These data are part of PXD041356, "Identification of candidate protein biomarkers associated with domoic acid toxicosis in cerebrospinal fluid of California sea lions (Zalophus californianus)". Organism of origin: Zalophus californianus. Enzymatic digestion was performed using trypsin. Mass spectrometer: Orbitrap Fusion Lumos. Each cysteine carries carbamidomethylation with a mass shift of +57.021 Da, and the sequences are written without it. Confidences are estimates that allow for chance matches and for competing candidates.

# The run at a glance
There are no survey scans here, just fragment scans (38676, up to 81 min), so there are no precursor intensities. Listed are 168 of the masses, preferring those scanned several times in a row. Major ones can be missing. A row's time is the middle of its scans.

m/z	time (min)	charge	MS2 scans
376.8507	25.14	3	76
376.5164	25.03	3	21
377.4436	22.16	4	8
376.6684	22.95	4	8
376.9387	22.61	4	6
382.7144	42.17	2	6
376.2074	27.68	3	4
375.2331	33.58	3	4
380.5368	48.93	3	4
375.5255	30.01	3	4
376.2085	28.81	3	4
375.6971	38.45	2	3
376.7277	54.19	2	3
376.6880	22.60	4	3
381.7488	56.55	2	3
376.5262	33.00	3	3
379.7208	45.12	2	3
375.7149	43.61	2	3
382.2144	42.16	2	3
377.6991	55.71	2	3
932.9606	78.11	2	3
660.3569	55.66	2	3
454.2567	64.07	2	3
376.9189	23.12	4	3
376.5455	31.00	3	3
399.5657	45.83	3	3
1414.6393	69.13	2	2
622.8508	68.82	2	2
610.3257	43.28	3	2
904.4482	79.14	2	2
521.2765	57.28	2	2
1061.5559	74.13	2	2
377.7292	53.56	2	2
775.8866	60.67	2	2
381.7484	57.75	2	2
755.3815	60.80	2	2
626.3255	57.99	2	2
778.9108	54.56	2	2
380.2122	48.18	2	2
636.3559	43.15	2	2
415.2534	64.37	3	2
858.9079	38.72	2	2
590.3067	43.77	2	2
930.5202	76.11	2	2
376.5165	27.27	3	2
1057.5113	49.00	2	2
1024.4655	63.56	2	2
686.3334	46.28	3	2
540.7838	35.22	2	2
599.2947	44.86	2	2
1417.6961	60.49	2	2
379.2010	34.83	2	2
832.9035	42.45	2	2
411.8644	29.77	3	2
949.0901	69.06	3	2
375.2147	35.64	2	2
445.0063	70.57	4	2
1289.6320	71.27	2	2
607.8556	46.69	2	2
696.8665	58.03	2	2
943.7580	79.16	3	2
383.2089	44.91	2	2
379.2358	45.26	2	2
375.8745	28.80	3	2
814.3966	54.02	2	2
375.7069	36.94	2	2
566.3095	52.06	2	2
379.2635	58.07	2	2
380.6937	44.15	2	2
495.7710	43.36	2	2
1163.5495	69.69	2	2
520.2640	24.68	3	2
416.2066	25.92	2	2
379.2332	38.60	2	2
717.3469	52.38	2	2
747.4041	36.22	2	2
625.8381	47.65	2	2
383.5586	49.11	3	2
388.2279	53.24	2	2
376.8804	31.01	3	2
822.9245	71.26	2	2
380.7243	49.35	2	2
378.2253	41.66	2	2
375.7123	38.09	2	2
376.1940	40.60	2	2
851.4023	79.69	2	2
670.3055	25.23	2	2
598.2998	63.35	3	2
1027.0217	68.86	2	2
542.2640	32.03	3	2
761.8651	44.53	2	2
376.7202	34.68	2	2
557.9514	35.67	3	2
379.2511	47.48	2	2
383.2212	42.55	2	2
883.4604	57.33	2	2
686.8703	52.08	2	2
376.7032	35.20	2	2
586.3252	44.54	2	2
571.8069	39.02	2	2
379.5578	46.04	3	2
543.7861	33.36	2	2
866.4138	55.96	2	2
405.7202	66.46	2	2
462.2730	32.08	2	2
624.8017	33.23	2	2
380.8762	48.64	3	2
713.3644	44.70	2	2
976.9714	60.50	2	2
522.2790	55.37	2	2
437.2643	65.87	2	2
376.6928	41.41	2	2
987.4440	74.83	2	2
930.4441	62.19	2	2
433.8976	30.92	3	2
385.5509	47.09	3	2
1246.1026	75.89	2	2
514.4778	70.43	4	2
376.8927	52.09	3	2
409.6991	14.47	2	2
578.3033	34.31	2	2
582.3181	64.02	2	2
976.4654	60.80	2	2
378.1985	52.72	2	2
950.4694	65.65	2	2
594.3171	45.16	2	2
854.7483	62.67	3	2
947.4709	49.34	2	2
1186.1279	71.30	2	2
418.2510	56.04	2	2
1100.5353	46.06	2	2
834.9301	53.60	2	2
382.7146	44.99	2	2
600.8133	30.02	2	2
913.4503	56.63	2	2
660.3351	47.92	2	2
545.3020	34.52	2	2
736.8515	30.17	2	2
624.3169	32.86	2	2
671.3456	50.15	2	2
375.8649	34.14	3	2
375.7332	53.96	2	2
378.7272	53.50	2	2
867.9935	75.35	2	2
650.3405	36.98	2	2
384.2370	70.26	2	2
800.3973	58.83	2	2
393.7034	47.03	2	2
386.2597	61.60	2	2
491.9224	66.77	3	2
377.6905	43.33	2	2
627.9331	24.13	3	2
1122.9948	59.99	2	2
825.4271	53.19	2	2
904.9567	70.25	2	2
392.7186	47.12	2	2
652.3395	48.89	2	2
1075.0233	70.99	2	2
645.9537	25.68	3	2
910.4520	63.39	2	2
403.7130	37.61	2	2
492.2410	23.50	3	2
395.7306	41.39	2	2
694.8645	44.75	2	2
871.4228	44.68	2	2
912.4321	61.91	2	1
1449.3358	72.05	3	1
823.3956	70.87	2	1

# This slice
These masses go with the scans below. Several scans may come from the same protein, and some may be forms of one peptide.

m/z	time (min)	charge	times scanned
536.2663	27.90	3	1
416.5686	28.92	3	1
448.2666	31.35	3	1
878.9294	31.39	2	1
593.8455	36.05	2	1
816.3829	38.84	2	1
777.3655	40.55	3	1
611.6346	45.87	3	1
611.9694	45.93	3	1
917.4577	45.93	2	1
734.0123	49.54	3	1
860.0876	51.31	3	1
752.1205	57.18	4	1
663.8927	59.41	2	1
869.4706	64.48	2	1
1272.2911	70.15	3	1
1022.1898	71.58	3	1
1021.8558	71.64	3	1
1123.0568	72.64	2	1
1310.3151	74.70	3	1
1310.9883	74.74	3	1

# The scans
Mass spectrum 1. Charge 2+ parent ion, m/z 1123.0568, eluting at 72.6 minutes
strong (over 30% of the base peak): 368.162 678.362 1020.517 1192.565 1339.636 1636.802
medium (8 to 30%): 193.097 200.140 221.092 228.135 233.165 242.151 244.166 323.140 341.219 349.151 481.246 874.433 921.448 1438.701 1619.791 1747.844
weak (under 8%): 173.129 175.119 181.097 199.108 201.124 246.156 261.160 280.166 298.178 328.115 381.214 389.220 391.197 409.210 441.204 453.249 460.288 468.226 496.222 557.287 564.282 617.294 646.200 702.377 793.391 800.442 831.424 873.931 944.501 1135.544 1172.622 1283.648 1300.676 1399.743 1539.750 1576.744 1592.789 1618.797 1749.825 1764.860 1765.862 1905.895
Match: GYFIQPTVFGDVQDSMTIAR (secure, 99%)
Fragment assignments:
| m/z | ion |
|---|---|
| 173.129 | internal-TV-CO |
| 175.119 | y1 |
| 181.097 | internal-PT-H2O |
| 193.097 | a2 |
| 199.108 | internal-PT |
| 200.140 | internal-VQ-CO |
| 201.124 | internal-TV |
| 221.092 | b2 |
| 228.135 | internal-VQ |
| 233.165 | internal-FI-CO |
| 242.151 | internal-IQ |
| 246.156 | y2 |
| 261.160 | internal-FI |
| 280.166 | internal-PTV-H2O |
| 298.178 | internal-PTV |
| 368.162 | b3 |
| 389.220 | internal-FIQ |
| 453.249 | a4 |
| 460.288 | y4 |
| 481.246 | b4 |
| 617.294 | internal-PTVFGD |
| 678.362 | y6 |
| 793.391 | y7 |
| 873.931 | y16-H2O++ |
| 874.433 | y16-H2O++ isotope |
| 921.448 | y8 |
| 1020.517 | y9 |
| 1135.544 | y10 |
| 1192.565 | y11 |
| 1339.636 | y12 |
| 1438.701 | y13 |
| 1539.750 | y14 |
| 1618.797 | y15-H2O |
| 1619.791 | y15-H2O isotope |
| 1636.802 | y15 |
| 1747.844 | y16-NH3 |
| 1764.860 | y16 |
| 1765.862 | y16 isotope |

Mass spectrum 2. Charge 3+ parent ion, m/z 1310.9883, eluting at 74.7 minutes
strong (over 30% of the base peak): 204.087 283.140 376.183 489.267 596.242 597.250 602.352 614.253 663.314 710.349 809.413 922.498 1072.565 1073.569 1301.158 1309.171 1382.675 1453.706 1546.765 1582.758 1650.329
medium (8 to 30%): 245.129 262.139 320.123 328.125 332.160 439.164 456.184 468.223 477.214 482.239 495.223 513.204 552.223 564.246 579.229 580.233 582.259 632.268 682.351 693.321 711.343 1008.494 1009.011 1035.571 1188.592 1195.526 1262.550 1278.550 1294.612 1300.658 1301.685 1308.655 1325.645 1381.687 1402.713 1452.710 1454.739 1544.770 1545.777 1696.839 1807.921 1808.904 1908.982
Match: SGGSGQGTPFSYSVPGQANEIVLLEAGHDPMELLINDK via the M+3 peak (uncertain, 60%); else SGGSGQGTPFSYSVPGQAN(+0.98)EIVLLEAGHDPMELLINDK via the M+2 peak (outside chance, 25%); else SGGSGQGTPFSYSVPGQ(+0.98)ANEIVLLEAGHDPMELLINDK via the M+2 peak (outside chance, 5%)
A deamidated peptide is hard to tell from a heavier isotope of the unmodified one.
Fragment assignments, assuming the first:
| m/z | ion |
|---|---|
| 262.139 | y2 |
| 283.140 | internal-PGQ |
| 328.125 | b5-H2O |
| 332.160 | internal-PFS |
| 376.183 | y3 |
| 456.184 | b6-H2O |
| 468.223 | internal-PGQAN |
| 489.267 | y4 |
| 495.223 | internal-PFSY |
| 513.204 | b7-H2O |
| 582.259 | internal-PFSYS |
| 602.352 | y5 |
| 614.253 | b8-H2O |
| 632.268 | b8 |
| 1072.565 | y9 |
| 1073.569 | y9 isotope |
| 1308.655 | y24++ |
| 1381.687 | y12 |
| 1452.710 | y13 |
| 1453.706 | y13 isotope |
| 1807.921 | y16 |

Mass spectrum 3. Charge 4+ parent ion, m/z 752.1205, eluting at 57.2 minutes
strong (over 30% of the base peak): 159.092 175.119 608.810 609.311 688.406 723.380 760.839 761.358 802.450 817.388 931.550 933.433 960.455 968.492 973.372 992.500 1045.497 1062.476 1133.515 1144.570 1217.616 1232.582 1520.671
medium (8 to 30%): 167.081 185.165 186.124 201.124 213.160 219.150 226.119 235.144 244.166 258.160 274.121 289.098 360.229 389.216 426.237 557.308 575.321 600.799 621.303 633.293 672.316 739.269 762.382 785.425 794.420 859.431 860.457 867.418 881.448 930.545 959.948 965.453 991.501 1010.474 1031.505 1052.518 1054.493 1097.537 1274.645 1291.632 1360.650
Match: KTFPTINPSTGEVICQVAEGDKEDVDR (secure, 99%)
Fragment assignments:
| m/z | ion |
|---|---|
| 175.119 | y1 |
| 389.216 | y3 |
| 426.237 | internal-PTIN |
| 557.308 | b5-H2O |
| 575.321 | b5 |
| 633.293 | y5 |
| 672.316 | y12-NH3++ |
| 688.406 | b6 |
| 760.839 | y13++ |
| 785.425 | b7-NH3 |
| 802.450 | b7 |
| 817.388 | y14++ |
| 933.433 | y8 |
| 959.948 | y17++ |
| 960.455 | y17++ isotope |
| 1010.474 | y18++ |
| 1062.476 | y9 |
| 1133.515 | y10 |
| 1232.582 | y11 |
| 1360.650 | y12 |
| 1520.671 | y13 |

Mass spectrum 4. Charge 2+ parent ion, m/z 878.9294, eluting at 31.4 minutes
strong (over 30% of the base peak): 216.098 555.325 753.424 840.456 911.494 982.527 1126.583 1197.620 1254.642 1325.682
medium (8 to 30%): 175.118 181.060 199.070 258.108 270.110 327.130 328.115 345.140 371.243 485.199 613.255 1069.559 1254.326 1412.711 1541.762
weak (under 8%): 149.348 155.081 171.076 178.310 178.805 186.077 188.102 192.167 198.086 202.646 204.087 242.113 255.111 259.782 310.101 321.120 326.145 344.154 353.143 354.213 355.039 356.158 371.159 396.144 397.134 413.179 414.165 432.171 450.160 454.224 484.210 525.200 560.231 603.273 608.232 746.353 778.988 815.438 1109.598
Match: SQESAGAGSAASPTPSPVR (secure, 99%)
Fragment assignments:
| m/z | ion |
|---|---|
| 175.118 | y1 |
| 188.102 | a2 |
| 198.086 | b2-H2O |
| 199.070 | b2-NH3 |
| 216.098 | b2 |
| 258.108 | internal-QE |
| 327.130 | b3-H2O |
| 328.115 | b3-NH3 |
| 345.140 | b3 |
| 354.213 | y3-NH3 |
| 371.243 | y3 |
| 414.165 | b4-H2O |
| 432.171 | b4 |
| 485.199 | b5-H2O |
| 555.325 | y5 |
| 560.231 | b6 |
| 613.255 | b7-H2O |
| 753.424 | y7 |
| 840.456 | y8 |
| 911.494 | y9 |
| 982.527 | y10 |
| 1069.559 | y11 |
| 1126.583 | y12 |
| 1197.620 | y13 |
| 1254.642 | y14 |
| 1325.682 | y15 |
| 1412.711 | y16 |
| 1541.762 | y17 |

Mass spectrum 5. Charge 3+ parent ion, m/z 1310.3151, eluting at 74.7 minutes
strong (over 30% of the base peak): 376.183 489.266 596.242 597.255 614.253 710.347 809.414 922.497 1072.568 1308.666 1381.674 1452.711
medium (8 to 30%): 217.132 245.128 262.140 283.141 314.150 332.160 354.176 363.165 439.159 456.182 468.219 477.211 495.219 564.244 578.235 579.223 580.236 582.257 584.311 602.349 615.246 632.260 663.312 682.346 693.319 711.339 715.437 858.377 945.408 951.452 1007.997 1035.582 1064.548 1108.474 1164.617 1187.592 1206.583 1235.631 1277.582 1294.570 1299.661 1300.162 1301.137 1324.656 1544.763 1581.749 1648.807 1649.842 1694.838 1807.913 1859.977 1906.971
Match: SGGSGQGTPFSYSVPGQANEIVLLEAGHDPMELLINDK via the M+1 peak (probable, 90%)
Fragment assignments:
| m/z | ion |
|---|---|
| 217.132 | internal-PF-CO |
| 245.128 | internal-PF |
| 262.140 | y2 |
| 283.141 | internal-PGQ |
| 314.150 | internal-PFS-H2O |
| 332.160 | internal-PFS |
| 354.176 | internal-PGQA |
| 376.183 | y3 |
| 456.182 | b6-H2O |
| 468.219 | internal-PGQAN |
| 489.266 | y4 |
| 495.219 | internal-PFSY |
| 582.257 | internal-PFSYS |
| 584.311 | internal-PMELL |
| 602.349 | y5 |
| 614.253 | b8-H2O |
| 632.260 | b8 |
| 682.346 | y12-H2O++ |
| 715.437 | y6 |
| 858.377 | b10-H2O |
| 945.408 | b11-H2O |
| 1072.568 | y9 |
| 1108.474 | b12-H2O |
| 1187.592 | y10 |
| 1294.570 | b14-H2O |
| 1299.661 | y24-H2O++ |
| 1300.162 | y24-NH3++ |
| 1308.666 | y24++ |
| 1324.656 | y11 |
| 1381.674 | y12 |
| 1452.711 | y13 |
| 1581.749 | y14 |
| 1648.807 | y30++ |
| 1694.838 | y15 |
| 1807.913 | y16 |
| 1906.971 | y17 |

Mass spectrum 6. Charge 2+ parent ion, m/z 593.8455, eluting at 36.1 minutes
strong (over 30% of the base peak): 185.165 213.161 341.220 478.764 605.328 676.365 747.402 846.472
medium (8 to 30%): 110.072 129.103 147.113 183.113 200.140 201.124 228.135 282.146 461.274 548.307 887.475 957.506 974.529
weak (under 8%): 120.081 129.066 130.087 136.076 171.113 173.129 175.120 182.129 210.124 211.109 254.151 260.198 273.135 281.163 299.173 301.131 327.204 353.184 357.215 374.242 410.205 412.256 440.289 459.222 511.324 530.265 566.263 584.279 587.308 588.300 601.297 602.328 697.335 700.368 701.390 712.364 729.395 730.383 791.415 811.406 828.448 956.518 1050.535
Match: LVQVAAGSSNLK (secure, 99%)
Fragment assignments:
| m/z | ion |
|---|---|
| 129.066 | internal-AG |
| 129.103 | y1-H2O |
| 130.087 | y1-NH3 |
| 147.113 | y1 |
| 171.113 | internal-VA |
| 185.165 | a2 |
| 200.140 | internal-VQ-CO |
| 213.161 | b2 |
| 228.135 | internal-VQ |
| 260.198 | y2 |
| 299.173 | internal-QVA |
| 327.204 | internal-VQV |
| 341.220 | b3 |
| 357.215 | y3-NH3 |
| 374.242 | y3 |
| 440.289 | b4 |
| 461.274 | y4 |
| 478.764 | y10-H2O++ |
| 511.324 | b5 |
| 548.307 | y5 |
| 588.300 | y6-NH3 |
| 605.328 | y6 |
| 676.365 | y7 |
| 729.395 | y8-H2O |
| 730.383 | y8-NH3 |
| 747.402 | y8 |
| 846.472 | y9 |
| 956.518 | y10-H2O |
| 957.506 | y10-NH3 |
| 974.529 | y10 |

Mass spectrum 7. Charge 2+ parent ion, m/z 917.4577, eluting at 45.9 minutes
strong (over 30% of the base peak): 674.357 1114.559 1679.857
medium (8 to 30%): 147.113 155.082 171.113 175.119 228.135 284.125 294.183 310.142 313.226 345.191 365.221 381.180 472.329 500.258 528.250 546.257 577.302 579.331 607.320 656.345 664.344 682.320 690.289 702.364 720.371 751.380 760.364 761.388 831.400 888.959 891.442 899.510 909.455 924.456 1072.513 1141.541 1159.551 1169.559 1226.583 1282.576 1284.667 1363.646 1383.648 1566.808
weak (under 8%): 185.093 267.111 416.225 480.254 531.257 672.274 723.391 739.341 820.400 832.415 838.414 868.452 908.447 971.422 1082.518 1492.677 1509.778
Match: VAGLEHGSSAYSPPDAFK via the M+1 peak (probable, 90%)
Fragment assignments:
| m/z | ion |
|---|---|
| 147.113 | y1 |
| 171.113 | b2 |
| 185.093 | internal-SP |
| 228.135 | b3 |
| 267.111 | internal-EH |
| 284.125 | internal-PDA |
| 294.183 | y2 |
| 310.142 | internal-PPD |
| 365.221 | y3 |
| 381.180 | internal-PPDA |
| 480.254 | y4 |
| 528.250 | internal-PPDAF |
| 577.302 | y5 |
| 579.331 | a6 |
| 607.320 | b6 |
| 656.345 | y6-H2O |
| 664.344 | b7 |
| 674.357 | y6 |
| 682.320 | y13++ |
| 751.380 | b8 |
| 761.388 | y7 |
| 820.400 | b9-H2O |
| 838.414 | b9 |
| 891.442 | b10-H2O |
| 908.447 | precursor-NH3++ |
| 909.455 | b10 |
| 924.456 | y8 |
| 1072.513 | b11 |
| 1082.518 | y10 |
| 1141.541 | b12-H2O |
| 1159.551 | b12 |
| 1169.559 | y11 |
| 1226.583 | y12 |
| 1363.646 | y13 |
| 1492.677 | y14 |

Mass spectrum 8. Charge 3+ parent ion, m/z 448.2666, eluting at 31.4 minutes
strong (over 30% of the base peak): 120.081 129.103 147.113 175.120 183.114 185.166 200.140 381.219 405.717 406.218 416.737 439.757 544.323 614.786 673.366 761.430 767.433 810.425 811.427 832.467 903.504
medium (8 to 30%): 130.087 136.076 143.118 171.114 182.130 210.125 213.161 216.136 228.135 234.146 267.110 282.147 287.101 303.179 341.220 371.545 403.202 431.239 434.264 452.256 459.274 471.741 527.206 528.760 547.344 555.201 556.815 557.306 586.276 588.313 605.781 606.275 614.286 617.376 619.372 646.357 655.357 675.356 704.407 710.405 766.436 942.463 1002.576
Relative to scan 6, the neutral mass is about 156.10 Da heavier. The peaks in common include scan 6's b2 and b3. Moved by the same mass: that scan's y4 to 617.376 (y5 here), y5 to 704.407 (y6 here), y6 to 761.430 (y7 here), y7 to 832.467 (y8 here), y8 to 903.504 (y9 here).
Match: LVQVAAGSSNLKR (secure, 99%)
Fragment assignments:
| m/z | ion |
|---|---|
| 175.120 | y1 |
| 185.166 | a2 |
| 200.140 | y3-NH3++ |
| 213.161 | b2 |
| 341.220 | b3 |
| 381.219 | y7++ |
| 416.737 | y8++ |
| 452.256 | y9++ |
| 556.815 | y11-H2O++ |
| 557.306 | y11-NH3++ |
| 617.376 | y5 |
| 704.407 | y6 |
| 761.430 | y7 |
| 832.467 | y8 |
| 903.504 | y9 |
| 1002.576 | y10 |
Likely also present: IGDNMHELQQR (3+), giving b2 171.114, y2 303.179, y3 431.239, y4 544.323, y5 673.366, y6 810.425

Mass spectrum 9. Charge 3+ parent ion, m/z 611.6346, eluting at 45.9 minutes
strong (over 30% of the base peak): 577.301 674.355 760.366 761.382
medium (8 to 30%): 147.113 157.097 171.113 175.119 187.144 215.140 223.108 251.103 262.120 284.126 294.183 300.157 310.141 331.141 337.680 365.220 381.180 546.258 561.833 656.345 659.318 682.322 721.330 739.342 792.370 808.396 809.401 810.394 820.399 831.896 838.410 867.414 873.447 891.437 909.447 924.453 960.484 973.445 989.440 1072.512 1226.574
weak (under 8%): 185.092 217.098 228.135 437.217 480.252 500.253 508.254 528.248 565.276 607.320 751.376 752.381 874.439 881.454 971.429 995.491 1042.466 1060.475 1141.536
Match: VAGLEHGSSAYSPPDAFK (secure, 99%)
Fragment assignments:
| m/z | ion |
|---|---|
| 147.113 | y1 |
| 157.097 | internal-SP-CO |
| 171.113 | b2 |
| 185.092 | internal-SP |
| 223.108 | internal-YS-CO |
| 228.135 | b3 |
| 251.103 | internal-YS |
| 284.126 | internal-PDA |
| 294.183 | y2 |
| 300.157 | internal-GLE |
| 310.141 | internal-PPD |
| 337.680 | y6++ |
| 365.220 | y3 |
| 381.180 | internal-PPDA |
| 437.217 | internal-GLEH |
| 480.252 | y4 |
| 528.248 | internal-PPDAF |
| 577.301 | y5 |
| 607.320 | b6 |
| 656.345 | y6-H2O |
| 674.355 | y6 |
| 682.322 | y13++ |
| 751.376 | b8 |
| 761.382 | y7 |
| 820.399 | b9-H2O |
| 831.896 | y16++ |
| 838.410 | b9 |
| 867.414 | y17++ |
| 881.454 | a10 |
| 891.437 | b10-H2O |
| 909.447 | b10 |
| 924.453 | y8 |
| 995.491 | y9 |
| 1072.512 | b11 |
| 1141.536 | b12-H2O |
| 1226.574 | y12 |

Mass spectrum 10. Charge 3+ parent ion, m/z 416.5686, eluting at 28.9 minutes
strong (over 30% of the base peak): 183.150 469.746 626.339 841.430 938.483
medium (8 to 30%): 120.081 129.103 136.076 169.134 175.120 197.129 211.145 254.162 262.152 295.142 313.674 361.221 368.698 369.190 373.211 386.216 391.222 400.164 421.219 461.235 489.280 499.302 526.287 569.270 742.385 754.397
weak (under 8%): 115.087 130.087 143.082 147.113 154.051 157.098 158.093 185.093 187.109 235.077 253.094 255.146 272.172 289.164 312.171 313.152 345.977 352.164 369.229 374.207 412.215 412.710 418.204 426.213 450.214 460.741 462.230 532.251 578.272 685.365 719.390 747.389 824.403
Match: VPLPSQHQVSR (secure, 99%)
Fragment assignments:
| m/z | ion |
|---|---|
| 157.098 | internal-PS-CO |
| 158.093 | y1-NH3 |
| 169.134 | a2 |
| 175.120 | y1 |
| 183.150 | internal-PL-CO |
| 185.093 | internal-PS |
| 187.109 | internal-VS |
| 197.129 | b2 |
| 211.145 | internal-PL |
| 262.152 | y2 |
| 295.142 | internal-PSQ-H2O |
| 313.152 | internal-PSQ |
| 313.674 | y5++ |
| 361.221 | y3 |
| 368.698 | y6-H2O++ |
| 369.190 | y6-NH3++ |
| 412.215 | y7-H2O++ |
| 412.710 | y7-NH3++ |
| 421.219 | y7++ |
| 450.214 | internal-PSQH |
| 460.741 | y8-H2O++ |
| 461.235 | y8-NH3++ |
| 469.746 | y8++ |
| 489.280 | y4 |
| 526.287 | y9++ |
| 578.272 | internal-PSQHQ |
| 626.339 | y5 |
| 742.385 | b7-NH3 |
| 754.397 | y6 |
| 824.403 | y7-NH3 |
| 841.430 | y7 |
| 938.483 | y8 |
Likely also present: RPHLGGELGGPR (3+), giving b2 254.162, y2 272.172, y4 386.216, b3 391.222, y5 499.302, y7 685.365, b7 747.389

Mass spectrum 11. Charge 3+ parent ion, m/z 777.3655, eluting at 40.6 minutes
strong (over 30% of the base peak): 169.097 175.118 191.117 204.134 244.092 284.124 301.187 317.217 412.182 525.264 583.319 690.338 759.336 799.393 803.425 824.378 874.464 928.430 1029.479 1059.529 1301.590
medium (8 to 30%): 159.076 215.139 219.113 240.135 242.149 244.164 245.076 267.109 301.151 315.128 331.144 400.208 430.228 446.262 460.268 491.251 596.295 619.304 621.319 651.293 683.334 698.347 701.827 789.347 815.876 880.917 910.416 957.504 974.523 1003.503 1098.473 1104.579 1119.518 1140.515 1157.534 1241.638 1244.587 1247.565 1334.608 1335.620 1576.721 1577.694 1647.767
Match: ASPADQIASSTGSQTETDHELGK (secure, 99%)
Fragment assignments:
| m/z | ion |
|---|---|
| 159.076 | b2 |
| 204.134 | y2 |
| 284.124 | internal-PAD |
| 315.128 | internal-ADQ |
| 317.217 | y3 |
| 400.208 | y7++ |
| 412.182 | internal-PADQ |
| 446.262 | y4 |
| 525.264 | internal-PADQI |
| 583.319 | y5 |
| 651.293 | y12++ |
| 683.334 | b7 |
| 698.347 | y6 |
| 701.827 | y13++ |
| 799.393 | y7 |
| 815.876 | y16-NH3++ |
| 824.378 | y16++ |
| 880.917 | y17++ |
| 910.416 | b10-H2O |
| 928.430 | b10 |
| 1029.479 | b11 |
| 1140.515 | y10-NH3 |
| 1157.534 | y10 |
| 1244.587 | y11 |
| 1301.590 | b14 |
| 1576.721 | y15 |
| 1647.767 | y16 |

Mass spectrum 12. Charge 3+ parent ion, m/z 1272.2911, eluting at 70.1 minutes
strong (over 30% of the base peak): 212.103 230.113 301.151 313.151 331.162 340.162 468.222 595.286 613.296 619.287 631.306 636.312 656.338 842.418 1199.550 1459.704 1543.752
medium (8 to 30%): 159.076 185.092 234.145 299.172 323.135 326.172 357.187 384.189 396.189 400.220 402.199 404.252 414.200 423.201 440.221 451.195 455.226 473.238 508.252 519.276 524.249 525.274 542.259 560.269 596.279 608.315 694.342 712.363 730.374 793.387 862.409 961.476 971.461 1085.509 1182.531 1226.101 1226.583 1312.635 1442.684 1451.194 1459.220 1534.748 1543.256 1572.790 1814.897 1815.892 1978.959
Match: SAATTQAVPAPNQQPEVFYNQIFINNEWHDAVSK (secure, 99%)
Fragment assignments:
| m/z | ion |
|---|---|
| 159.076 | b2 |
| 212.103 | b3-H2O |
| 230.113 | b3 |
| 234.145 | y2 |
| 299.172 | internal-QAV |
| 301.151 | internal-TQA |
| 313.151 | b4-H2O |
| 326.172 | internal-PEV |
| 331.162 | b4 |
| 340.162 | internal-PNQ |
| 400.220 | internal-TQAV |
| 402.199 | internal-ATTQ |
| 404.252 | y4 |
| 414.200 | b5-H2O |
| 423.201 | internal-HDAV |
| 468.222 | internal-PNQQ |
| 473.238 | internal-PEVF |
| 508.252 | internal-PAPNQ |
| 519.276 | y5 |
| 524.249 | internal-VFYN |
| 542.259 | b6-H2O |
| 560.269 | b6 |
| 613.296 | b7-H2O |
| 631.306 | b7 |
| 636.312 | internal-PAPNQQ |
| 656.338 | y6 |
| 712.363 | b8-H2O |
| 730.374 | b8 |
| 842.418 | y7 |
| 971.461 | y8 |
| 1085.509 | y9 |
| 1182.531 | y10-NH3 |
| 1199.550 | y10 |
| 1312.635 | y11 |
| 1442.684 | y12-NH3 |
| 1459.220 | y24++ |
| 1459.704 | y12 |
| 1534.748 | y26-NH3++ |
| 1543.256 | y26++ |
| 1572.790 | y13 |
| 1814.897 | y15 |
| 1815.892 | y15 isotope |

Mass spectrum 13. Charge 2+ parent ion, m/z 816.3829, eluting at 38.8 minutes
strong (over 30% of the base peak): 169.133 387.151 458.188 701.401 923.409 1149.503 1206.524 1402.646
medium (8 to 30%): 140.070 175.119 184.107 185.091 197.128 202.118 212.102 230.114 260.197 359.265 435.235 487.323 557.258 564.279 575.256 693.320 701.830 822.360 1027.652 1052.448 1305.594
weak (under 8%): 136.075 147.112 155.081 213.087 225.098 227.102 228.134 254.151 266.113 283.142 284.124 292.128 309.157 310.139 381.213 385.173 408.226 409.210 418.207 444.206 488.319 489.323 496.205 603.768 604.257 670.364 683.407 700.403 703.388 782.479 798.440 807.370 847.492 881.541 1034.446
Match: QTPVGPETEEEPYR (secure, 99%)
Fragment assignments:
| m/z | ion |
|---|---|
| 136.075 | imm Y |
| 155.081 | internal-GP |
| 169.133 | internal-PV-CO |
| 175.119 | y1 |
| 197.128 | internal-PV |
| 202.118 | a2 |
| 212.102 | b2-H2O |
| 213.087 | b2-NH3 |
| 227.102 | internal-PE |
| 230.114 | b2 |
| 254.151 | internal-PVG |
| 266.113 | internal-GPE-H2O |
| 284.124 | internal-GPE |
| 309.157 | b3-H2O |
| 310.139 | b3-NH3 |
| 385.173 | internal-GPET |
| 408.226 | b4-H2O |
| 409.210 | b4-NH3 |
| 418.207 | y3-NH3 |
| 435.235 | y3 |
| 564.279 | y4 |
| 575.256 | y9++ |
| 603.768 | y10++ |
| 693.320 | y5 |
| 701.830 | y12++ |
| 807.370 | precursor-H2O++ |
| 822.360 | y6 |
| 923.409 | y7 |
| 1034.446 | y8-H2O |
| 1052.448 | y8 |
| 1149.503 | y9 |
| 1206.524 | y10 |
| 1305.594 | y11 |
| 1402.646 | y12 |

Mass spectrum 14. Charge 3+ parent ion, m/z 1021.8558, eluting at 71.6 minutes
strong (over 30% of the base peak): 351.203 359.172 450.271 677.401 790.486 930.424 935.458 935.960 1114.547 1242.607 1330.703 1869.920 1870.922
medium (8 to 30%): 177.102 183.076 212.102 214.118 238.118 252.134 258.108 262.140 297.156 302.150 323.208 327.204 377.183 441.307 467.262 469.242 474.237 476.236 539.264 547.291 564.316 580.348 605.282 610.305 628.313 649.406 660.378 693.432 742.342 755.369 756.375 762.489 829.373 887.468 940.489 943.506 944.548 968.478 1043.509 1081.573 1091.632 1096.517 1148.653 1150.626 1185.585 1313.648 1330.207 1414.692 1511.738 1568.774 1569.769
Match: EAGFPPGVVNIIPGFGPTAGAAITSHEDVDK (secure, 99%)
Fragment assignments:
| m/z | ion |
|---|---|
| 183.076 | b2-H2O |
| 214.118 | internal-VN |
| 252.134 | internal-PPG |
| 258.108 | b3 |
| 262.140 | y2 |
| 302.150 | internal-GFP |
| 327.204 | internal-VNI |
| 351.203 | internal-PPGV |
| 359.172 | internal-PGFG |
| 450.271 | internal-PPGVV |
| 467.262 | internal-PGVVN |
| 469.242 | internal-PTAGAA |
| 476.236 | y4 |
| 564.316 | internal-PPGVVN |
| 580.348 | internal-PGVVNI |
| 605.282 | y5 |
| 742.342 | y6 |
| 755.369 | b8 |
| 756.375 | y15++ |
| 829.373 | y7 |
| 930.424 | y8 |
| 935.458 | y19++ |
| 935.960 | y19++ isotope |
| 940.489 | a10 |
| 968.478 | b10 |
| 1043.509 | y9 |
| 1081.573 | b11 |
| 1114.547 | y10 |
| 1185.585 | y11 |
| 1242.607 | y12 |
| 1313.648 | y13 |
| 1330.207 | y27++ |
| 1330.703 | y27++ isotope |
| 1414.692 | y14 |
| 1511.738 | y15 |
| 1568.774 | y16 |
| 1569.769 | y16 isotope |
| 1869.920 | y19 |
| 1870.922 | y19 isotope |

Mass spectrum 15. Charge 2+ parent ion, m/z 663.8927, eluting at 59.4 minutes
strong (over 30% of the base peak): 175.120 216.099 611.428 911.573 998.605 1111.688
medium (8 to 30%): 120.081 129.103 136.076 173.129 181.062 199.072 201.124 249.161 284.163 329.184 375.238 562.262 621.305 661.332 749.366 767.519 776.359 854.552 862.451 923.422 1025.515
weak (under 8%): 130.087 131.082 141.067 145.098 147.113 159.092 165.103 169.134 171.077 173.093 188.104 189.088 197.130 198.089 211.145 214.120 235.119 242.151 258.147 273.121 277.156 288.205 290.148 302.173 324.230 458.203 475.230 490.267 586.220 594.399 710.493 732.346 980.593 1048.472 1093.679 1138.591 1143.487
Match: SQISTLHKSVVK (probable, 90%)
Fragment assignments:
| m/z | ion |
|---|---|
| 129.103 | y1-H2O |
| 130.087 | y1-NH3 |
| 147.113 | y1 |
| 188.104 | a2 |
| 198.089 | b2-H2O |
| 199.072 | b2-NH3 |
| 216.099 | b2 |
| 284.163 | internal-IST-H2O |
| 302.173 | internal-IST |
| 329.184 | b3 |
| 911.573 | y8 |
| 980.593 | y9-H2O |
| 998.605 | y9 |
| 1093.679 | y10-H2O |
| 1111.688 | y10 |

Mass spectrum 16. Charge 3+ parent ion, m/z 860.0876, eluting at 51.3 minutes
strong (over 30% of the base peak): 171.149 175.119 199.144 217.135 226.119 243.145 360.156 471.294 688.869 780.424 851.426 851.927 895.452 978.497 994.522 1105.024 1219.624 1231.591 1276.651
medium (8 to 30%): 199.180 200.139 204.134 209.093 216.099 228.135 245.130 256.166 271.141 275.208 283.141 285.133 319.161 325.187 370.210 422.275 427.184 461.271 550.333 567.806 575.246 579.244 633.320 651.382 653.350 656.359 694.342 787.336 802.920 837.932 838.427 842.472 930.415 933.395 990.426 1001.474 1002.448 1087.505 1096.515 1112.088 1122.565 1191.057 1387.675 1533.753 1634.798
Match: VVGNPFDSQTEQGPQVDETQFKK (secure, 99%)
Fragment assignments:
| m/z | ion |
|---|---|
| 171.149 | a2 |
| 199.144 | b2 |
| 200.139 | internal-QV-CO |
| 216.099 | internal-SQ |
| 217.135 | internal-PF-CO |
| 226.119 | internal-PQ |
| 228.135 | internal-QV |
| 245.130 | internal-PF |
| 256.166 | b3 |
| 271.141 | internal-VGN |
| 275.208 | y2 |
| 283.141 | internal-QGP |
| 325.187 | internal-PQV |
| 360.156 | internal-PFD |
| 370.210 | b4 |
| 422.275 | y3 |
| 550.333 | y4 |
| 575.246 | internal-PFDSQ |
| 651.382 | y5 |
| 694.342 | y12-NH3++ |
| 780.424 | y6 |
| 895.452 | y7 |
| 994.522 | y8 |
| 1096.515 | y19-NH3++ |
| 1105.024 | y19++ |
| 1219.624 | y10 |
| 1276.651 | y11 |
| 1387.675 | y12-NH3 |
| 1533.753 | y13 |
| 1634.798 | y14 |

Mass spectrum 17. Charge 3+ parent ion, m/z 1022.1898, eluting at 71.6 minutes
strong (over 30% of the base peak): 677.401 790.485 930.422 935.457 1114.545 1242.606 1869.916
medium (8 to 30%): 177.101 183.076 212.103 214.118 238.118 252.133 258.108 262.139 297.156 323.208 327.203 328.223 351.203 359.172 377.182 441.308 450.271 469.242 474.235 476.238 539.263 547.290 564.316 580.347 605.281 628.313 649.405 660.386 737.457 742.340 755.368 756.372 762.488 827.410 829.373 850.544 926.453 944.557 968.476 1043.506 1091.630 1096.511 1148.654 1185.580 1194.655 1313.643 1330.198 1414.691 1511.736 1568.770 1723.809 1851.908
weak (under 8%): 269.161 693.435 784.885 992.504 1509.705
Match: EAGFPPGVVNIIPGFGPTAGAAITSHEDVDK via the M+1 peak (secure, 99%)
Fragment assignments:
| m/z | ion |
|---|---|
| 183.076 | b2-H2O |
| 214.118 | internal-VN |
| 252.133 | internal-PPG |
| 258.108 | b3 |
| 262.139 | y2 |
| 327.203 | internal-VNI |
| 351.203 | internal-PPGV |
| 359.172 | internal-PGFG |
| 450.271 | internal-PPGVV |
| 469.242 | internal-PTAGAA |
| 476.238 | y4 |
| 564.316 | internal-PPGVVN |
| 580.347 | internal-PGVVNI |
| 605.281 | y5 |
| 742.340 | y6 |
| 756.372 | y15++ |
| 784.885 | y16++ |
| 829.373 | y7 |
| 926.453 | y19-H2O++ |
| 930.422 | y8 |
| 935.457 | y19++ |
| 1043.506 | y9 |
| 1114.545 | y10 |
| 1185.580 | y11 |
| 1194.655 | b12 |
| 1242.606 | y12 |
| 1313.643 | y13 |
| 1330.198 | y27++ |
| 1414.691 | y14 |
| 1511.736 | y15 |
| 1568.770 | y16 |
| 1851.908 | y19-H2O |
| 1869.916 | y19 |

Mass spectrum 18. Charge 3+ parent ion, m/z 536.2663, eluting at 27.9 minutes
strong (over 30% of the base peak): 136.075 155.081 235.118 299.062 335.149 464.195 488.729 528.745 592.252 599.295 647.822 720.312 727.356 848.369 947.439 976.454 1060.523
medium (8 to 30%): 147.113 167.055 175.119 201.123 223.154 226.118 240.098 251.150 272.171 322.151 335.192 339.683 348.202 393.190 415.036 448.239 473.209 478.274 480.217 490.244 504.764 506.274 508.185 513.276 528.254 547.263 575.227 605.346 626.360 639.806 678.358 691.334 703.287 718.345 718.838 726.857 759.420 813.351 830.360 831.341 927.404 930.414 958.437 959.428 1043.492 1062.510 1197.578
Match: GPASPHIVQQQECR (secure, 99%)
Fragment assignments:
| m/z | ion |
|---|---|
| 155.081 | b2 |
| 175.119 | y1 |
| 223.154 | internal-HI-CO |
| 226.118 | b3 |
| 235.118 | internal-PH |
| 251.150 | internal-HI |
| 322.151 | internal-SPH |
| 335.149 | y2 |
| 348.202 | internal-PHI |
| 393.190 | internal-ASPH |
| 464.195 | y3 |
| 490.244 | internal-PASPH |
| 547.263 | b6 |
| 575.227 | y4-NH3 |
| 592.252 | y4 |
| 599.295 | y9++ |
| 647.822 | y10++ |
| 691.334 | y11++ |
| 703.287 | y5-NH3 |
| 718.345 | y12-NH3++ |
| 720.312 | y5 |
| 726.857 | y12++ |
| 727.356 | y12++ isotope |
| 759.420 | b8 |
| 830.360 | y6-H2O |
| 831.341 | y6-NH3 |
| 848.369 | y6 |
| 930.414 | y7-NH3 |
| 947.439 | y7 |
| 1043.492 | y8-NH3 |
| 1060.523 | y8 |
| 1197.578 | y9 |

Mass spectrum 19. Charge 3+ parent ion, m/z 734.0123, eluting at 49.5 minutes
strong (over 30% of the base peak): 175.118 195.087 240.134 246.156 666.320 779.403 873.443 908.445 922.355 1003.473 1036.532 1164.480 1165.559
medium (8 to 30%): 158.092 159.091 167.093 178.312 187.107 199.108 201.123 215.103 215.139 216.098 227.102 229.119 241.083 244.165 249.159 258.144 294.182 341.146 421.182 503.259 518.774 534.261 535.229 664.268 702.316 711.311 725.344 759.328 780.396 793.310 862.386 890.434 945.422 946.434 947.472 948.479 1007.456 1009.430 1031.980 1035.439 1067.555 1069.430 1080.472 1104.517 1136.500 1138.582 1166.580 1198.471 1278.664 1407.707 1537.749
Match: HGPENEEELEKELYQEAR (secure, 99%)
Fragment assignments:
| m/z | ion |
|---|---|
| 158.092 | y1-NH3 |
| 167.093 | a2 |
| 175.118 | y1 |
| 195.087 | b2 |
| 199.108 | internal-PE-CO |
| 227.102 | internal-PE |
| 240.134 | internal-EK-H2O |
| 246.156 | y2 |
| 258.144 | internal-EK |
| 341.146 | internal-PEN |
| 421.182 | b4 |
| 503.259 | y4 |
| 518.774 | y8++ |
| 535.229 | b5 |
| 664.268 | b6 |
| 666.320 | y5 |
| 711.311 | b12++ |
| 779.403 | y6 |
| 793.310 | b7 |
| 908.445 | y7 |
| 922.355 | b8 |
| 946.434 | y15-NH3++ |
| 1003.473 | y16++ |
| 1031.980 | y17++ |
| 1035.439 | b9 |
| 1036.532 | y8 |
| 1164.480 | b10 |
| 1278.664 | y10 |
| 1407.707 | y11 |

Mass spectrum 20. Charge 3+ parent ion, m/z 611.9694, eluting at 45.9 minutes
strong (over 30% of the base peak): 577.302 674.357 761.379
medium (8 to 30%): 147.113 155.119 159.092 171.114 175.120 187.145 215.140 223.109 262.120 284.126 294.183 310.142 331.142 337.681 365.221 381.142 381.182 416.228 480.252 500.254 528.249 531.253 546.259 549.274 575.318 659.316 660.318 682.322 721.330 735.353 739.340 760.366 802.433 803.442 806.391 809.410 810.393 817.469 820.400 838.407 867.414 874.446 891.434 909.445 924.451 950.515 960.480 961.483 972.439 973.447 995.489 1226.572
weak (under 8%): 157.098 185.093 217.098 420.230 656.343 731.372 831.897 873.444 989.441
Match: VAGLEHGSSAYSPPDAFK via the M+1 peak (secure, 99%)
Fragment assignments:
| m/z | ion |
|---|---|
| 147.113 | y1 |
| 157.098 | internal-SP-CO |
| 171.114 | b2 |
| 185.093 | internal-SP |
| 284.126 | internal-PDA |
| 294.183 | y2 |
| 310.142 | internal-PPD |
| 337.681 | y6++ |
| 365.221 | y3 |
| 381.182 | internal-PPDA |
| 480.252 | y4 |
| 528.249 | internal-PPDAF |
| 577.302 | y5 |
| 656.343 | y6-H2O |
| 674.357 | y6 |
| 682.322 | y13++ |
| 820.400 | b9-H2O |
| 831.897 | y16++ |
| 838.407 | b9 |
| 867.414 | y17++ |
| 891.434 | b10-H2O |
| 909.445 | b10 |
| 924.451 | y8 |
| 995.489 | y9 |
| 1226.572 | y12 |

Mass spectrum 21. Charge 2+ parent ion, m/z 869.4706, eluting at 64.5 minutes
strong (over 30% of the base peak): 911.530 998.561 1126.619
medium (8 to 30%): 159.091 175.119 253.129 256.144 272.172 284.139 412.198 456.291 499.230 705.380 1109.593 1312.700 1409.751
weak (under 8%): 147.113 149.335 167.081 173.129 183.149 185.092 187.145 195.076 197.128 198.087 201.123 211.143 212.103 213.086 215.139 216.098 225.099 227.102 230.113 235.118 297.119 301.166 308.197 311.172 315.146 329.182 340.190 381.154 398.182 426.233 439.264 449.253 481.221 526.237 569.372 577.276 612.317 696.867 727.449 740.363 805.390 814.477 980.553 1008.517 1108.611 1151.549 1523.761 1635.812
Match: ITNPWQSPSGTLPALR (secure, 99%)
Fragment assignments:
| m/z | ion |
|---|---|
| 159.091 | imm W |
| 167.081 | internal-SP-H2O |
| 175.119 | y1 |
| 183.149 | internal-LP-CO |
| 185.092 | internal-SP |
| 187.145 | a2 |
| 197.128 | b2-H2O |
| 198.087 | internal-TN-H2O |
| 211.143 | internal-LP |
| 212.103 | internal-NP |
| 215.139 | b2 |
| 216.098 | internal-TN |
| 256.144 | internal-PW-CO |
| 284.139 | internal-PW |
| 311.172 | b3-H2O |
| 315.146 | internal-WQ |
| 329.182 | b3 |
| 398.182 | internal-NPW |
| 412.198 | internal-PWQ |
| 426.233 | b4 |
| 439.264 | y4-NH3 |
| 456.291 | y4 |
| 499.230 | internal-TNPW |
| 526.237 | internal-NPWQ |
| 569.372 | y5 |
| 612.317 | b5 |
| 696.867 | y13-NH3++ |
| 705.380 | y13++ |
| 727.449 | y7 |
| 814.477 | y8 |
| 911.530 | y9 |
| 980.553 | y10-H2O |
| 998.561 | y10 |
| 1108.611 | y11-H2O |
| 1109.593 | y11-NH3 |
| 1126.619 | y11 |
| 1151.549 | b11-H2O |
| 1312.700 | y12 |
| 1409.751 | y13 |

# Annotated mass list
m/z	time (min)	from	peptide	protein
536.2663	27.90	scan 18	GPASPHIVQQQECR	GPRIN3
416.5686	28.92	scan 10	VPLPSQHQVSR	GPRIN3
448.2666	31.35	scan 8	LVQVAAGSSNLKR	ALDH2
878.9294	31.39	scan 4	SQESAGAGSAASPTPSPVR	GPRIN3
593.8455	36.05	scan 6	LVQVAAGSSNLK	ALDH2
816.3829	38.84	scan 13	QTPVGPETEEEPYR	MTX1
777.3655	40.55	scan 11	ASPADQIASSTGSQTETDHELGK	GPRIN3
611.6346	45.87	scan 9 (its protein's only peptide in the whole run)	VAGLEHGSSAYSPPDAFK	NPTXR (rests on one peptide)
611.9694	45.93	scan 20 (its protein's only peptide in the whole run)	VAGLEHGSSAYSPPDAFK via the M+1 peak	NPTXR (rests on one peptide)
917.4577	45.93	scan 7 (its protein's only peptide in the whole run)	VAGLEHGSSAYSPPDAFK via the M+1 peak	NPTXR (rests on one peptide)
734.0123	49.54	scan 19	HGPENEEELEKELYQEAR	MTX1
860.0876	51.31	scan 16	VVGNPFDSQTEQGPQVDETQFKK	ALDH2
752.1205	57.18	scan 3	KTFPTINPSTGEVICQVAEGDKEDVDR	ALDH2
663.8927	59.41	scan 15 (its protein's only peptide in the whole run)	SQISTLHKSVVK	TSGA10 (rests on one peptide)
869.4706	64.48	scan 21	ITNPWQSPSGTLPALR	MTX1
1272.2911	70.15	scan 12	SAATTQAVPAPNQQPEVFYNQIFINNEWHDAVSK	ALDH2
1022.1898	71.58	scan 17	EAGFPPGVVNIIPGFGPTAGAAITSHEDVDK via the M+1 peak	ALDH2
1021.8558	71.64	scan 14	EAGFPPGVVNIIPGFGPTAGAAITSHEDVDK	ALDH2
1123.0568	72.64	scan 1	GYFIQPTVFGDVQDSMTIAR	ALDH2
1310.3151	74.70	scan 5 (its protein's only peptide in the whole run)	SGGSGQGTPFSYSVPGQANEIVLLEAGHDPMELLINDK via the M+1 peak	NPTXR (rests on one peptide)
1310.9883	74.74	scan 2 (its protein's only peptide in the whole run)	SGGSGQGTPFSYSVPGQANEIVLLEAGHDPMELLINDK via the M+3 peak (uncertain)	NPTXR (rests on one peptide)

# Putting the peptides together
- Scans 1, 3, 6, 8, 12, 14, 16 and 17: 7 peptides of aldehyde dehydrogenase (NAD(+)) (ALDH2, A0A6P9F372). These scans cover residues 22-82, 231-261, 273-285, 351-373 and 399-418 of its 521 residues.
- Scans 2, 5, 7, 9 and 20: 2 peptides of Neuronal pentraxin receptor (NPTXR, A0A6J2D748). These scans cover residues 292-309 and 343-380 of its 514 residues.
- Scans 4, 10, 11 and 18: 4 peptides of G protein-regulated inducer of neurite outgrowth 3 (GPRIN3, A0A6J2DHC3). These scans cover residues 284-294, 468-490, 540-553 and 575-593 of its 783 residues.
- Scans 13, 19 and 21: 3 peptides of Metaxin-1 (MTX1, A0A6J2EET2). These scans cover residues 182-197, 298-315 and 394-407 of its 457 residues.